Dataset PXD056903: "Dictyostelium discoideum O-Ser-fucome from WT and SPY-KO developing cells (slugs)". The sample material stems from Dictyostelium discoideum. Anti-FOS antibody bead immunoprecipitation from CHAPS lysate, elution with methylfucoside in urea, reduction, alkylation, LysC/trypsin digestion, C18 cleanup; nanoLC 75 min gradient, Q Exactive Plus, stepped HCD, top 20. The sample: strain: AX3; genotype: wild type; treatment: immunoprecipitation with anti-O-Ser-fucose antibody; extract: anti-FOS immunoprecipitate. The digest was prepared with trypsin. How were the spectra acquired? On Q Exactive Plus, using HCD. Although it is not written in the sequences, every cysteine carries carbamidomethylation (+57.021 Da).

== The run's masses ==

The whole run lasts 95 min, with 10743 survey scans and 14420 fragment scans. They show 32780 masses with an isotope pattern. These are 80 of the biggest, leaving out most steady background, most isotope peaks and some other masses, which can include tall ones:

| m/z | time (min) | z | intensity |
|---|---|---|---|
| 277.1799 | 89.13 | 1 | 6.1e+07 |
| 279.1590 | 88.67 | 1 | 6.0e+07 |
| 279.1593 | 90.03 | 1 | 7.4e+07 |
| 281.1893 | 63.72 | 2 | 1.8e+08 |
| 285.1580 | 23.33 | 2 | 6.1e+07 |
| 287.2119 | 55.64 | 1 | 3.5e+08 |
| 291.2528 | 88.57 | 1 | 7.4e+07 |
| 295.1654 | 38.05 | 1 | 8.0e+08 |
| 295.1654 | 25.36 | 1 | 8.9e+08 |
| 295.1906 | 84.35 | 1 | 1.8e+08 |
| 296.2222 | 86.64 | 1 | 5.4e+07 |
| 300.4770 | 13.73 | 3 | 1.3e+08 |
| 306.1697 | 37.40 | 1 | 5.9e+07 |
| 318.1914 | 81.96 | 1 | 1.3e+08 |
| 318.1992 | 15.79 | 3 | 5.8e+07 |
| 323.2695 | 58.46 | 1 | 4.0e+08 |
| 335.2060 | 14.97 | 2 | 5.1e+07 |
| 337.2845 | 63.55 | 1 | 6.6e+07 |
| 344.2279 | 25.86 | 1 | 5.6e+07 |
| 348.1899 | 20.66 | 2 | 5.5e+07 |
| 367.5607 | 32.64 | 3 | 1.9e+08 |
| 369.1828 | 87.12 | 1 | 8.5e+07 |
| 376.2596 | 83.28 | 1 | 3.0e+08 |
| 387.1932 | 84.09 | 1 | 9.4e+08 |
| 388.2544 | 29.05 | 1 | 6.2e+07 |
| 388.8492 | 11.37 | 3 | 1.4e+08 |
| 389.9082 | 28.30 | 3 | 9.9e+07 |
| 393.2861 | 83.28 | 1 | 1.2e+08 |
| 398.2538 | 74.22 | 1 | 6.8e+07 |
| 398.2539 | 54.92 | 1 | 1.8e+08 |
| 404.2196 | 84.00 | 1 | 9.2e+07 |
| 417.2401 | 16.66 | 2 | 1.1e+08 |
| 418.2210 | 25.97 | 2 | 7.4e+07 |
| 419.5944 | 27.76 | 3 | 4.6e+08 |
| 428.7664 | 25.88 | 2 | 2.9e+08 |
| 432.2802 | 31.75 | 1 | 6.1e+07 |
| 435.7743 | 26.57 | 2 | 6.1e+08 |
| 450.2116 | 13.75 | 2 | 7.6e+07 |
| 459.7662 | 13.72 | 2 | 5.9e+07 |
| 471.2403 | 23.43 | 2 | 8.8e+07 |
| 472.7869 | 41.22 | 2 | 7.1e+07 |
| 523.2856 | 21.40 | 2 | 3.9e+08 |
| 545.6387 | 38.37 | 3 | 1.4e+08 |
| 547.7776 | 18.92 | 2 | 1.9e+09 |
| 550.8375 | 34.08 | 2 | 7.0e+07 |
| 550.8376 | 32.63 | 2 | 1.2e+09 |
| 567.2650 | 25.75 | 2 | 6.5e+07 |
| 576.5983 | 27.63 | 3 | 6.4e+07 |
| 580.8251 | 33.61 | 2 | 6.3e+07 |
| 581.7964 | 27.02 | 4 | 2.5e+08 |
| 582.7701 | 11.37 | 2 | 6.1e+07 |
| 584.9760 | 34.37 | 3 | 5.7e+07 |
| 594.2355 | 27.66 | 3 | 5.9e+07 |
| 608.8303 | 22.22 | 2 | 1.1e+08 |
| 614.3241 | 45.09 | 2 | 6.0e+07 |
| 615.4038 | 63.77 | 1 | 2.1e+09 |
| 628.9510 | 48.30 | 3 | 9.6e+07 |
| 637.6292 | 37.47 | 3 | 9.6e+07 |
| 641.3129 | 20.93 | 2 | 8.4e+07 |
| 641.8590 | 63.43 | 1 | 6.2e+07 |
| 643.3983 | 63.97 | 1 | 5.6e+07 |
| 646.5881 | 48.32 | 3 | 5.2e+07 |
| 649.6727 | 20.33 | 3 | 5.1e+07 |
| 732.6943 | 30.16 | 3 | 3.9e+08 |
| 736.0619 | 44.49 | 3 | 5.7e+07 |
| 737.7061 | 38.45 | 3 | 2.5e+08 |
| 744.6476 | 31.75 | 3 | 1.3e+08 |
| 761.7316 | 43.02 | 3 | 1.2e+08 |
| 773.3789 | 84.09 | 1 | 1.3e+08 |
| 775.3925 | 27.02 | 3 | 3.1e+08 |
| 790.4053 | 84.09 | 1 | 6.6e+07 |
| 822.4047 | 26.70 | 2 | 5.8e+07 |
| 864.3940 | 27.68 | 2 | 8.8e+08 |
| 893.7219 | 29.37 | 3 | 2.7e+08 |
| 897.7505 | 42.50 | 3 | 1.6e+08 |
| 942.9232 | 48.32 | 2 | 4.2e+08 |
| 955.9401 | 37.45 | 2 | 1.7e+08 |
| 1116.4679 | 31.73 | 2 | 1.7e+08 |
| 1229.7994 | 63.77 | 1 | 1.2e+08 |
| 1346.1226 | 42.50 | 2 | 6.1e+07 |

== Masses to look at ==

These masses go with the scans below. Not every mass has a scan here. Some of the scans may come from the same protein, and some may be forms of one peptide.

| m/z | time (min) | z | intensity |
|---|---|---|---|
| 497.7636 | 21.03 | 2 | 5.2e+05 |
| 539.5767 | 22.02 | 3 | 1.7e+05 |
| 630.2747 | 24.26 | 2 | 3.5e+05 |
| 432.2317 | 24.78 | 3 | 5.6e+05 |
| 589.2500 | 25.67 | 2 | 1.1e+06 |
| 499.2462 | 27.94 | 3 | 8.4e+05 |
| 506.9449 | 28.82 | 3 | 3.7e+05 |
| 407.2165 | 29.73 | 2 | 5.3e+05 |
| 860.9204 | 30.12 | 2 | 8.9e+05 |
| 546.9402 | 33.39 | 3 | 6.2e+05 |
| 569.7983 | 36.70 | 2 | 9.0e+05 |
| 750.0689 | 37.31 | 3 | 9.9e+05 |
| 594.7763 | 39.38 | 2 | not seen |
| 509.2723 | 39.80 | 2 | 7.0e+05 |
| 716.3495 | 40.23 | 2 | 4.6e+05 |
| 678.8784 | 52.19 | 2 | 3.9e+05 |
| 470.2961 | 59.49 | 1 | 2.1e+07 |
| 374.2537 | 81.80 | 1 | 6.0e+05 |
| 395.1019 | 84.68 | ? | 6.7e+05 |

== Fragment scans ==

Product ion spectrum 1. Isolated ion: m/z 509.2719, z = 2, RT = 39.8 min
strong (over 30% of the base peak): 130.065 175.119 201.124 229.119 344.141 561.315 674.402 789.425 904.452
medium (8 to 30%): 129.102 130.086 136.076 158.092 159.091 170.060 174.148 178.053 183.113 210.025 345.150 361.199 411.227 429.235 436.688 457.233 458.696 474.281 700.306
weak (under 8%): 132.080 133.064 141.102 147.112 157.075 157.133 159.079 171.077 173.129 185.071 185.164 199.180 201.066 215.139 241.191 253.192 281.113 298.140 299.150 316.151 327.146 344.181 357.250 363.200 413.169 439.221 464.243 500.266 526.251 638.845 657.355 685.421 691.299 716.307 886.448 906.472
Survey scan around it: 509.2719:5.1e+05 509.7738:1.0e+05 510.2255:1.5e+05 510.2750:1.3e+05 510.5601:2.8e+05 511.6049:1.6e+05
Fragment ions: {"175.119": "y1", "361.199": "y2", "474.281": "y3", "561.315": "y4", "674.402": "y5", "789.425": "y6", "904.452": "y7", "229.119": "b2", "344.141": "b3", "457.233": "b4", "657.355": "b6", "158.092": "y1-NH3", "886.448": "y7-H2O", "439.221": "b4-H2O", "526.251": "b5-H2O", "201.124": "a2", "316.151": "a3", "429.235": "a4", "500.266": "precursor-H2O(2+)", "159.091": "W immonium"}
Assignment: LDDLSIWR (confidence 99%)
Protein: Fucosyltransferase (fut10, Q54L56)

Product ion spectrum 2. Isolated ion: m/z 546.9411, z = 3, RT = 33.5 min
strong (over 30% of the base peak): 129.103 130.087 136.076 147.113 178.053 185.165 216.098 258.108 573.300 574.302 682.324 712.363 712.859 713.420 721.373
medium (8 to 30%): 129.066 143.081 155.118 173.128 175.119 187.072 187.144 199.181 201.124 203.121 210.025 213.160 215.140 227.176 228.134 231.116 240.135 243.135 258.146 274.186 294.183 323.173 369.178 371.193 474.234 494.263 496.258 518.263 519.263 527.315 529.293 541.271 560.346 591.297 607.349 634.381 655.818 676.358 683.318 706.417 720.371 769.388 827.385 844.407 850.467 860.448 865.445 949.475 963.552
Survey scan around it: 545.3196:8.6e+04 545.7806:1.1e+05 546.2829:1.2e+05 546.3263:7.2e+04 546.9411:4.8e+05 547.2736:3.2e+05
Fragment ions: {"147.113": "y1", "294.183": "y2", "496.258": "y4", "682.324": "y6", "591.297": "y10(2+)", "655.818": "y11(2+)", "712.363": "y12(2+)", "769.388": "y13(2+)", "216.098": "b2", "844.407": "b7", "129.103": "y1-H2O", "130.087": "y1-NH3", "518.263": "y9-NH3(2+)", "827.385": "b7-NH3", "541.271": "precursor-NH3(3+)", "712.859": "y12(2+) isotope"}
Assignment: TNLEEKEIGEAMFK (confidence 99%)
Protein: Fucosyltransferase (fut10, Q54L56)
Probably mixed in: AADLFPSDRV, 2+, precursor 545.78. Ions: b2 143.081, b3 258.108, y2 274.186, b4 371.193, y5 573.300, y6 720.371

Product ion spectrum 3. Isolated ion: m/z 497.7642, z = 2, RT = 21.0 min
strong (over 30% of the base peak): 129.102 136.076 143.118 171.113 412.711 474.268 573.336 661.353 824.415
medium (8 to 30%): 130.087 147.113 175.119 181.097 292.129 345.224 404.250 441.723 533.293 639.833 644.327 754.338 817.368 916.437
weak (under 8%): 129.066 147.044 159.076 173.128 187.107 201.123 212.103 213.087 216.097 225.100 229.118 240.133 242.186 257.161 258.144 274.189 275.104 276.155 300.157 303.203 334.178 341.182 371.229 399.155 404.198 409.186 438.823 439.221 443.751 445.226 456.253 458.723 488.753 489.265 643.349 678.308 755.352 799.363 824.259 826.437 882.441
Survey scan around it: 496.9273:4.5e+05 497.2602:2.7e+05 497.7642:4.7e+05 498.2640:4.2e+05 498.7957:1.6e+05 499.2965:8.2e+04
Fragment ions: {"147.113": "y1", "303.203": "y3", "404.250": "y4", "533.293": "y5", "661.353": "y6", "824.415": "y7", "412.711": "y7(2+)", "171.113": "b2", "334.178": "b3", "129.102": "y1-H2O", "130.087": "y1-NH3", "258.144": "y5-H2O(2+)", "644.327": "y6-NH3", "404.198": "y7-NH3(2+)", "143.118": "a2", "159.076": "int TG", "292.129": "int YQ", "136.076": "Y immonium"}
Assignment: GIYQETGVK (confidence 99%)
Protein: Mitochondrial substrate carrier family protein Z (mcfZ, Q54B67)
Probably mixed in: TKGEAGTGDVVEAVR, 3+, precursor 496.93. Ions: y1 175.119, y2 274.189, y3 345.224, y4 474.268, y5 573.336, b9 817.368, b10 916.437

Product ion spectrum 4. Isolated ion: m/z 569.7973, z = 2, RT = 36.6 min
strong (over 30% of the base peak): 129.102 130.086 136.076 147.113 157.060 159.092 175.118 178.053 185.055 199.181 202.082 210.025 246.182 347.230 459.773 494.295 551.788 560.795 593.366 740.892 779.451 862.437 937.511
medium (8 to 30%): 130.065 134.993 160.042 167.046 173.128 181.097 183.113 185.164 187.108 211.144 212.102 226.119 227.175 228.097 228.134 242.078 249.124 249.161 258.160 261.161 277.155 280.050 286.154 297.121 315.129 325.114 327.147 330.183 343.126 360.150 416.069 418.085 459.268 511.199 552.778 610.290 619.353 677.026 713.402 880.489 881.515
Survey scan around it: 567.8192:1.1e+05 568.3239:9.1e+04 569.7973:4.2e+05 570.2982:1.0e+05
Fragment ions: {"147.113": "y1", "246.182": "y2", "347.230": "y3", "494.295": "y4", "593.366": "y5", "779.451": "y6", "880.489": "y7", "937.511": "y8", "202.082": "b2", "360.150": "b4", "129.102": "y1-H2O", "130.086": "y1-NH3", "185.055": "b2-NH3", "242.078": "b3-NH3", "343.126": "b4-NH3", "560.795": "precursor-H2O(2+)", "249.124": "int FT", "258.160": "int WV-CO", "286.154": "int WV", "159.092": "W immonium"}
Assignment: SNGTWVFTVK (confidence 99%)
Protein: Nuclear pore complex protein Nup98-Nup96 (nup98, Q54EQ8)

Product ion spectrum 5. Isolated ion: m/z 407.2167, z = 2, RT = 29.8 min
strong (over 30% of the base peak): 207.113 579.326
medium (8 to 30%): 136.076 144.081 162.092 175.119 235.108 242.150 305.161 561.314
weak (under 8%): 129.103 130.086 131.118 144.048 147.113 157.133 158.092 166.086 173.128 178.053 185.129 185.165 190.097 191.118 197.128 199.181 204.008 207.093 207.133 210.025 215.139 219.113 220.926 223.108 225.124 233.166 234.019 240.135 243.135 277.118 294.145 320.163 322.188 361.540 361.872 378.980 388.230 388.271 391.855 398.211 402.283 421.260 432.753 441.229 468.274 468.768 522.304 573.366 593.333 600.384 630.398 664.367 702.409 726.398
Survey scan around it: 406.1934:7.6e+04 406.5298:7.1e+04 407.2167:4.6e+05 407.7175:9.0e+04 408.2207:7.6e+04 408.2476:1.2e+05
Fragment ions: {"175.119": "y1", "322.188": "y2", "421.260": "y3", "522.304": "y4", "579.326": "y5", "726.398": "y6", "235.108": "b2", "158.092": "y1-NH3", "305.161": "y2-NH3", "561.314": "y5-H2O", "207.113": "a2", "398.211": "precursor-H2O(2+)"}
Assignment: SFGTVFR (confidence 99%)
Protein: Mitochondrial substrate carrier family protein Z (mcfZ, Q54B67)

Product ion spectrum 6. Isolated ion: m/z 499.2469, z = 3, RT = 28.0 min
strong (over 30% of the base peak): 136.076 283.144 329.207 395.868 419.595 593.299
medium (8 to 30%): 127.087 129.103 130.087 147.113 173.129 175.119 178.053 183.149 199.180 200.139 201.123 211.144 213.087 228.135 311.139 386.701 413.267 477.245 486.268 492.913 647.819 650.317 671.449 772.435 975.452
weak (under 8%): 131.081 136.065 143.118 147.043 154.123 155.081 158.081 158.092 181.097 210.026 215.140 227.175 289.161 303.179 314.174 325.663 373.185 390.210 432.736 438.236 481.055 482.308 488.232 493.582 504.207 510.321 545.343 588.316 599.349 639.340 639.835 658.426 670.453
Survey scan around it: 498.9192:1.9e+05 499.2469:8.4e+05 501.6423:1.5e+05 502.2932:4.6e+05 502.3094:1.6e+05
Fragment ions: {"147.113": "y1", "438.236": "y3", "650.317": "y5", "325.663": "y5(2+)", "975.452": "y8", "488.232": "y8(2+)", "593.299": "y10(2+)", "395.868": "y10(3+)", "311.139": "b2", "129.103": "y1-H2O", "130.087": "y1-NH3", "283.144": "a2", "504.207": "int PDYQ", "136.076": "Y immonium"}
Assignment: YFPISTHPDYQK (confidence 90%)
Protein: Fucosyltransferase (fut10, Q54L56)

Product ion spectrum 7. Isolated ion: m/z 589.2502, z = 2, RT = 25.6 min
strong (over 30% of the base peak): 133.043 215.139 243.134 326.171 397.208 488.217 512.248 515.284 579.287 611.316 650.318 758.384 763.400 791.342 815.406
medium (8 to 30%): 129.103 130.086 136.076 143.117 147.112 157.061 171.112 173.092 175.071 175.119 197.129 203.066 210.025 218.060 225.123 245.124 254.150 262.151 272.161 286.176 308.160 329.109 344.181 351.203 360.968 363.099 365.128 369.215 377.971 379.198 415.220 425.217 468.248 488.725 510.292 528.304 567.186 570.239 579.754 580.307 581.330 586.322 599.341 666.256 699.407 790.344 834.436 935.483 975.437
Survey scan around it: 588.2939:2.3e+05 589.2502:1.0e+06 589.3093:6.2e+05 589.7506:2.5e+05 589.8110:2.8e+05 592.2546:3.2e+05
Fragment ions: {"175.119": "y1", "262.151": "y2", "425.217": "y3", "512.248": "y4", "611.316": "y5", "758.384": "y6", "815.406": "y7", "975.437": "y8", "488.217": "y8(2+)", "203.066": "b2", "363.099": "b3", "567.186": "b5", "666.256": "b6", "245.124": "y2-NH3", "175.071": "a2", "365.128": "int CGF", "133.043": "C(cam) immonium", "136.076": "Y immonium"}
Assignment: SDCGFVSYSR (confidence 99%)
Protein: Nuclear pore complex protein Nup98-Nup96 (nup98, Q54EQ8)
Probably mixed in: ELTALAPSTM(ox)K, 2+, precursor 589.31. Ions: y1 147.112, b2 243.134, b3 344.181, b4 415.220, b5 528.304, b6 599.341, y6 650.318, y7 763.400, y8 834.436, y9 935.483

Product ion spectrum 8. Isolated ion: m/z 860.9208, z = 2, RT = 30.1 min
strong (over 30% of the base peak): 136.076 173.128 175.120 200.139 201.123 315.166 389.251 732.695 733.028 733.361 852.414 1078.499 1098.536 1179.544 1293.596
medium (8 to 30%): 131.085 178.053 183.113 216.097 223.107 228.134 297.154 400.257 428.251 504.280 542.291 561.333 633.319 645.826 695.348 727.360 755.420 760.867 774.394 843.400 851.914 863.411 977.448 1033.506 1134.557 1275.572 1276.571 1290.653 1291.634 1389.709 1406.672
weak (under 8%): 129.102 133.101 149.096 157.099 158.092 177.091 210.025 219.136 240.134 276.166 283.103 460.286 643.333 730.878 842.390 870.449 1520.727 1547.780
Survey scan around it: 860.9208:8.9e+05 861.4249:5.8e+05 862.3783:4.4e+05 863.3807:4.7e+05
Fragment ions: {"175.120": "y1", "389.251": "y3", "504.280": "y4", "633.319": "y5", "863.411": "y7", "977.448": "y8", "1078.499": "y9", "1179.544": "y10", "1293.596": "y11", "1406.672": "y12", "1520.727": "y13", "760.867": "y13(2+)", "201.123": "b2", "315.166": "b3", "428.251": "b4", "542.291": "b5", "643.333": "b6", "158.092": "y1-NH3", "1275.572": "y11-H2O", "1276.571": "y11-NH3", "183.113": "b2-H2O", "297.154": "b3-H2O", "727.360": "b7-NH3", "173.128": "a2", "400.257": "a4", "851.914": "precursor-H2O(2+)", "852.414": "precursor-NH3(2+)", "200.139": "int LN-CO", "216.097": "int NT", "228.134": "int LN"}
Assignment: SLNINTTNETEDTLR (confidence 99%)
Protein: Nuclear pore complex protein Nup98-Nup96 (nup98, Q54EQ8)

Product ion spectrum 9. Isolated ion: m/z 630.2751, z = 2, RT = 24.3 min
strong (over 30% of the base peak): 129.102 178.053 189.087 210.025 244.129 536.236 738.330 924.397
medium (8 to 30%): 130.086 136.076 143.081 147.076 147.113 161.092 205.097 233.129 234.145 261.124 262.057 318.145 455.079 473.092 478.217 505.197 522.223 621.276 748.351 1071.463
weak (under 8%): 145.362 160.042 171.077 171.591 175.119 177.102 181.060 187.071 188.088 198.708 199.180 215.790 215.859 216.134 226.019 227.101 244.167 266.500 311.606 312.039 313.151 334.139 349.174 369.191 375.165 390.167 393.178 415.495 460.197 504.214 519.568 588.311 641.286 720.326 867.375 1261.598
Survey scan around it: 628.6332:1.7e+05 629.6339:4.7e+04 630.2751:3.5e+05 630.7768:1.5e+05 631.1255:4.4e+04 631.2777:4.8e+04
Fragment ions: {"147.113": "y1", "234.145": "y2", "349.174": "y3", "478.217": "y4", "641.286": "y5", "738.330": "y6", "867.375": "y7", "924.397": "y8", "1071.463": "y9", "536.236": "y9(2+)", "189.087": "b2", "393.178": "b4", "522.223": "b5", "129.102": "y1-H2O", "130.086": "y1-NH3", "216.134": "y2-H2O", "460.197": "y4-H2O", "720.326": "y6-H2O", "171.077": "b2-H2O", "318.145": "b3-H2O", "375.165": "b4-H2O", "504.214": "b5-H2O", "161.092": "a2", "621.276": "precursor-H2O(2+)", "177.102": "int FG-CO", "187.071": "int GE", "205.097": "int FG", "227.101": "int EP", "233.129": "int PY-CO", "261.124": "int PY", "334.139": "int FGE", "390.167": "int EPY", "505.197": "int PYED", "136.076": "Y immonium"}
Assignment: STFGEPYEDSK (confidence 99%)
Protein: Fucosyltransferase (fut10, Q54L56)

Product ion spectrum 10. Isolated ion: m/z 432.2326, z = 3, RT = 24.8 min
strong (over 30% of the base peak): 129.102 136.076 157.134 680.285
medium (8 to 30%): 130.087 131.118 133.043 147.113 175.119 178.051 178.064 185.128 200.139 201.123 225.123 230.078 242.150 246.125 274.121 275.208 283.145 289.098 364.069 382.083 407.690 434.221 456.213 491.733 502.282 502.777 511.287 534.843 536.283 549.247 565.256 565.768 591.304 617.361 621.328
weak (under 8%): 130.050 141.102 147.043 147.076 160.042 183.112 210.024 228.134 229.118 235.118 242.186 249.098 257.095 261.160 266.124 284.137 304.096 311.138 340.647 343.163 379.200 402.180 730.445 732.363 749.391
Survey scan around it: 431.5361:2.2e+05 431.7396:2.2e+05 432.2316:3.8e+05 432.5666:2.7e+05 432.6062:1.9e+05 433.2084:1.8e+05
Fragment ions: {"147.113": "y1", "275.208": "y2", "617.361": "y5", "730.445": "y6", "511.287": "y8(2+)", "591.304": "y9(2+)", "274.121": "b2", "402.180": "b3", "129.102": "y1-H2O", "130.087": "y1-NH3", "502.282": "y8-H2O(2+)", "502.777": "y8-NH3(2+)", "246.125": "a2", "343.163": "int IDN", "133.043": "C(cam) immonium", "136.076": "Y immonium"}
Assignment: LCQYIDNLKK (confidence 99%)
Protein: Fucosyltransferase (fut10, Q54L56)

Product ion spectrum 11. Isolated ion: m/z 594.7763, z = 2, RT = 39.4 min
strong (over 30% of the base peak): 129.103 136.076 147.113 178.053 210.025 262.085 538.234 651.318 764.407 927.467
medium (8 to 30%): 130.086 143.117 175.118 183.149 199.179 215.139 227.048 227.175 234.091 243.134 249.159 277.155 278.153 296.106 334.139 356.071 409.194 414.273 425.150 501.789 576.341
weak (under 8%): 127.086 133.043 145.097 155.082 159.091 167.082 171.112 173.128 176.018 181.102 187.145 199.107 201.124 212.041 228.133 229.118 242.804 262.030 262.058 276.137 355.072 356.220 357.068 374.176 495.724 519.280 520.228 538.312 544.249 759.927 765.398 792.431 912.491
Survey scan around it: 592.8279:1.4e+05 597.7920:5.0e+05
Fragment ions: {"147.113": "y1", "278.153": "y2", "409.194": "y3", "764.407": "y6", "927.467": "y7", "544.249": "y8(2+)", "262.085": "b2", "425.150": "b3", "538.234": "b4", "651.318": "b5", "129.103": "y1-H2O", "130.086": "y1-NH3", "520.228": "b4-H2O", "234.091": "a2", "199.179": "int II-CO", "215.139": "int IE-CO", "227.175": "int II", "243.134": "int IE", "249.159": "int YI-CO", "277.155": "int YI", "356.220": "int IIE", "374.176": "int IEM", "519.280": "int YIIE", "133.043": "C(cam) immonium", "136.076": "Y immonium"}
Assignment: TCYIIEMMK (confidence 99%)
Protein: Fucosyltransferase (fut10, Q54L56)

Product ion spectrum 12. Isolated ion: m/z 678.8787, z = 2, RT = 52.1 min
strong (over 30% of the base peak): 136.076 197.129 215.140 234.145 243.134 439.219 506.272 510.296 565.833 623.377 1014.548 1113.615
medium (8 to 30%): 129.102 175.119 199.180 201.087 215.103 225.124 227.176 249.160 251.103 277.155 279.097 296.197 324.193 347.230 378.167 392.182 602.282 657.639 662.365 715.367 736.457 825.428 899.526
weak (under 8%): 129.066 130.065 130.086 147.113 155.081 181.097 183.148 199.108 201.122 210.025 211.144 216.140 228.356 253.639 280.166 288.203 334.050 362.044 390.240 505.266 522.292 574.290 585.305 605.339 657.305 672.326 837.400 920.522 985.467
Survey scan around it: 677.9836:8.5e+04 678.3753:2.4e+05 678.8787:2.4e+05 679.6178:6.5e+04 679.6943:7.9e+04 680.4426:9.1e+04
Fragment ions: {"147.113": "y1", "234.145": "y2", "347.230": "y3", "510.296": "y4", "623.377": "y5", "736.457": "y6", "899.526": "y7", "1014.548": "y8", "1113.615": "y9", "243.134": "b2", "129.102": "y1-H2O", "130.086": "y1-NH3", "605.339": "y10-NH3(2+)", "225.124": "b2-H2O", "324.193": "b3-H2O", "439.219": "b4-H2O", "602.282": "b5-H2O", "715.367": "b6-H2O", "215.140": "a2", "199.180": "int II-CO", "201.122": "int LS", "215.103": "int VD", "227.176": "int II", "249.160": "int YI-CO", "251.103": "int DY-CO", "277.155": "int YI", "279.097": "int DY", "378.167": "int VDY", "390.240": "int YII", "392.182": "int DYI", "505.266": "int DYII", "136.076": "Y immonium", "506.272": "int DYII isotope"}
Assignment: ELVDYIIYLSK selected as M+1 (confidence 99%)
Protein: Fucosyltransferase (fut10, Q54L56)

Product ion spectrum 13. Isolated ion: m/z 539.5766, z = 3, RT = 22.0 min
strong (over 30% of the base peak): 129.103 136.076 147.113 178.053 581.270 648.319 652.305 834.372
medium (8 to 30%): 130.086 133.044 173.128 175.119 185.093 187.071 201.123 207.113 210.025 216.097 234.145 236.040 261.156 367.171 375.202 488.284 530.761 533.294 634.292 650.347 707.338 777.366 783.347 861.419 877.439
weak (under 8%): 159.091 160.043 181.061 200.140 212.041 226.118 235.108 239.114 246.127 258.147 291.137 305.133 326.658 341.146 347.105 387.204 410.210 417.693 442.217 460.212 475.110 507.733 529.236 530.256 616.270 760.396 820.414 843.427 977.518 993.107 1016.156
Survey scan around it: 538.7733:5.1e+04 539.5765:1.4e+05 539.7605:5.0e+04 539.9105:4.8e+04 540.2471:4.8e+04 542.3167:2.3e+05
Fragment ions: {"147.113": "y1", "261.156": "y2", "375.202": "y3", "488.284": "y4", "648.319": "y5", "777.366": "y6", "834.372": "y7", "417.693": "y7(2+)", "460.212": "y12(3+)", "239.114": "b2", "367.171": "b3", "581.270": "b5", "291.137": "b5(2+)", "652.305": "b6", "326.658": "b6(2+)", "783.347": "b7", "129.103": "y1-H2O", "130.086": "y1-NH3", "634.292": "b6-H2O", "347.105": "int GEC", "133.044": "C(cam) immonium"}
Assignment: HTQVDAMGECLNNK (confidence 99%)
Protein: Fucosyltransferase (fut10, Q54L56)

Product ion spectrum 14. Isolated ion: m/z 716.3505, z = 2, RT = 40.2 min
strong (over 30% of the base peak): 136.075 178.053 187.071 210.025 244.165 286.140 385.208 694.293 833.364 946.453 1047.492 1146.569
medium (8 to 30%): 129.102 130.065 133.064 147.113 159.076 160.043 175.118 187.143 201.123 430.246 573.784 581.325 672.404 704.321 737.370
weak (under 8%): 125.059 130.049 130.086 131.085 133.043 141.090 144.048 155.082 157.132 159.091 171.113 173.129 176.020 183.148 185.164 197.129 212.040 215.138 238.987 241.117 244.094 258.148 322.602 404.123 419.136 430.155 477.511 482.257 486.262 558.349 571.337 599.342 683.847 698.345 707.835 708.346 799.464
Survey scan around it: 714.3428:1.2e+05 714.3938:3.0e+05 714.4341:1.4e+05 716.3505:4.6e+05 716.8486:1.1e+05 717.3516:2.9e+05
Fragment ions: {"147.113": "y1", "244.165": "y2", "430.246": "y3", "704.321": "y5", "833.364": "y6", "946.453": "y7", "1047.492": "y8", "1146.569": "y9", "573.784": "y9(2+)", "187.071": "b2", "286.140": "b3", "385.208": "b4", "486.262": "b5", "599.342": "b6", "129.102": "y1-H2O", "130.086": "y1-NH3", "581.325": "b6-H2O", "159.076": "a2", "258.148": "a3", "707.835": "precursor-NH3(2+)", "171.113": "int AV", "173.129": "int VT-CO", "187.143": "int TL-CO", "197.129": "int TL-H2O", "201.123": "int VT", "215.138": "int TL", "244.094": "int EN", "404.123": "int ENC", "133.043": "C(cam) immonium", "159.091": "W immonium"}
Assignment: DAVVTLENCWPK (confidence 99%)
Protein: Nuclear pore complex protein Nup98-Nup96 (nup98, Q54EQ8)

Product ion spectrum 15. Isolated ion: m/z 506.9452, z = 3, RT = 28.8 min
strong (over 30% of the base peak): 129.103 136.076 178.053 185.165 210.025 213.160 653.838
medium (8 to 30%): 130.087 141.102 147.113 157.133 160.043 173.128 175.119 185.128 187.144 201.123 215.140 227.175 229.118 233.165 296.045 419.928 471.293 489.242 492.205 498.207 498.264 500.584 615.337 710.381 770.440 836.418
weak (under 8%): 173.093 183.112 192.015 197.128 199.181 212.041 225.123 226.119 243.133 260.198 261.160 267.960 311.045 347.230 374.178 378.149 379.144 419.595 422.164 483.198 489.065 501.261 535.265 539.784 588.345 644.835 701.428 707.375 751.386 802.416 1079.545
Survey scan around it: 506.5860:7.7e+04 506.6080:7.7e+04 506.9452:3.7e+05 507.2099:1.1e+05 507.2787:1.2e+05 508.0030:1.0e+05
Fragment ions: {"147.113": "y1", "260.198": "y2", "347.230": "y3", "707.375": "y6", "836.418": "y7", "539.784": "y9(2+)", "653.838": "y11(2+)", "710.381": "y12(2+)", "213.160": "b2", "129.103": "y1-H2O", "130.087": "y1-NH3", "215.140": "y4-NH3(2+)", "644.835": "y11-H2O(2+)", "185.165": "a2"}
Assignment: VLDINKETCVSIK (confidence 98%)
Protein: Fucosyltransferase (fut10, Q54L56)

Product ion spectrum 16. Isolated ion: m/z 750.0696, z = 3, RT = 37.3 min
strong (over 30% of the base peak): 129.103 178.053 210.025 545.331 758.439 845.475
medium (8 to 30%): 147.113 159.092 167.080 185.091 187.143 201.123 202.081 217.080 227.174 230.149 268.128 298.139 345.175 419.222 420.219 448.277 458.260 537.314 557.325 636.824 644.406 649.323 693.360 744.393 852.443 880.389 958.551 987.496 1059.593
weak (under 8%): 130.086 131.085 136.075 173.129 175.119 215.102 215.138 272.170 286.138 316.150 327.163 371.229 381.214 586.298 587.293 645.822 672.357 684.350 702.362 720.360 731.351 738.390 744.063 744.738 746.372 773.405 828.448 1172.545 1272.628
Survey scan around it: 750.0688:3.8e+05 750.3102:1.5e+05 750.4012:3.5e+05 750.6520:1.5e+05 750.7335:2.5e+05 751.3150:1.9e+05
Fragment ions: {"147.113": "y1", "448.277": "y4", "545.331": "y5", "644.406": "y6", "758.439": "y7", "845.475": "y8", "958.551": "y9", "1059.593": "y10", "738.390": "y14(2+)", "230.149": "b2", "345.175": "b3", "458.260": "b4", "557.325": "b5", "672.357": "b6", "773.405": "b7", "987.496": "b9", "645.822": "b12(2+)", "702.362": "b13(2+)", "852.443": "b16(2+)", "129.103": "y1-H2O", "130.086": "y1-NH3", "828.448": "y8-NH3", "327.163": "b3-H2O", "1172.545": "b11-NH3", "586.298": "b11-H2O(2+)", "1272.628": "b12-H2O", "636.824": "b12-H2O(2+)", "693.360": "b13-H2O(2+)", "744.063": "precursor-H2O(3+)", "744.393": "precursor-NH3(3+)", "167.080": "int PS-H2O", "173.129": "int TV-CO", "185.091": "int PS", "187.143": "int TI-CO", "201.123": "int TV", "202.081": "int SN", "215.102": "int VD", "215.138": "int TI", "217.080": "int DT", "268.128": "int PST-H2O", "286.138": "int PST", "298.139": "int VDT-H2O", "316.150": "int VDT"}
Assignment: TKDIVDTVDTTTISNVPSTIK (confidence 99%)
Protein: Fucosyltransferase (fut10, Q54L56)

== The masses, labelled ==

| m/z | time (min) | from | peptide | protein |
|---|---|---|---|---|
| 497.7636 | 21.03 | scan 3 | GIYQETGVK | mcfZ |
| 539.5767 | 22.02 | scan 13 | HTQVDAMGECLNNK | fut10 |
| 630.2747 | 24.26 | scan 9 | STFGEPYEDSK | fut10 |
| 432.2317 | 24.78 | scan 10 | LCQYIDNLKK | fut10 |
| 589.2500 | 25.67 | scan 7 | SDCGFVSYSR | nup98 |
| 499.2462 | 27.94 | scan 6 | YFPISTHPDYQK | fut10 |
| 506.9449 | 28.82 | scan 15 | VLDINKETCVSIK | fut10 |
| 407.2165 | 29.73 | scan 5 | SFGTVFR | mcfZ |
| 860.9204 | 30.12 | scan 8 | SLNINTTNETEDTLR | nup98 |
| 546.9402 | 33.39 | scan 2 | TNLEEKEIGEAMFK | fut10 |
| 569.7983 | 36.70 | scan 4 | SNGTWVFTVK | nup98 |
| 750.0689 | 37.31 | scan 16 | TKDIVDTVDTTTISNVPSTIK | fut10 |
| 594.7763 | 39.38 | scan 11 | TCYIIEMMK | fut10 |
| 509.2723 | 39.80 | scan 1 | LDDLSIWR | fut10 |
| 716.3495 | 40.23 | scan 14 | DAVVTLENCWPK | nup98 |
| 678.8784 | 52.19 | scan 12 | ELVDYIIYLSK selected as M+1 | fut10 |
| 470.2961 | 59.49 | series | probably a PEG-type polymer or detergent, one of a series with steps of C2H4O | - |
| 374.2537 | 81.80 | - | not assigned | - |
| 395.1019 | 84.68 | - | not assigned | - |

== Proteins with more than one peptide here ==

- Scans 1, 2, 6, 9, 10, 11, 12, 13, 15 and 16: 10 peptides of Fucosyltransferase (fut10, Q54L56). These scans cover residues 118-129, 192-214, 300-310, 346-355, 365-375, 379-391, 535-555 and 591-612 of its 665 residues.
- Scans 3 and 5: 2 peptides of Mitochondrial substrate carrier family protein Z (mcfZ, Q54B67). These scans cover residues 155-161 and 255-263 of its 301 residues.
- Scans 4, 7, 8 and 14: 4 peptides of Nuclear pore complex protein Nup98-Nup96 (nup98, Q54EQ8). These scans cover residues 871-885, 1104-1115 and 1143-1162 of its 2053 residues.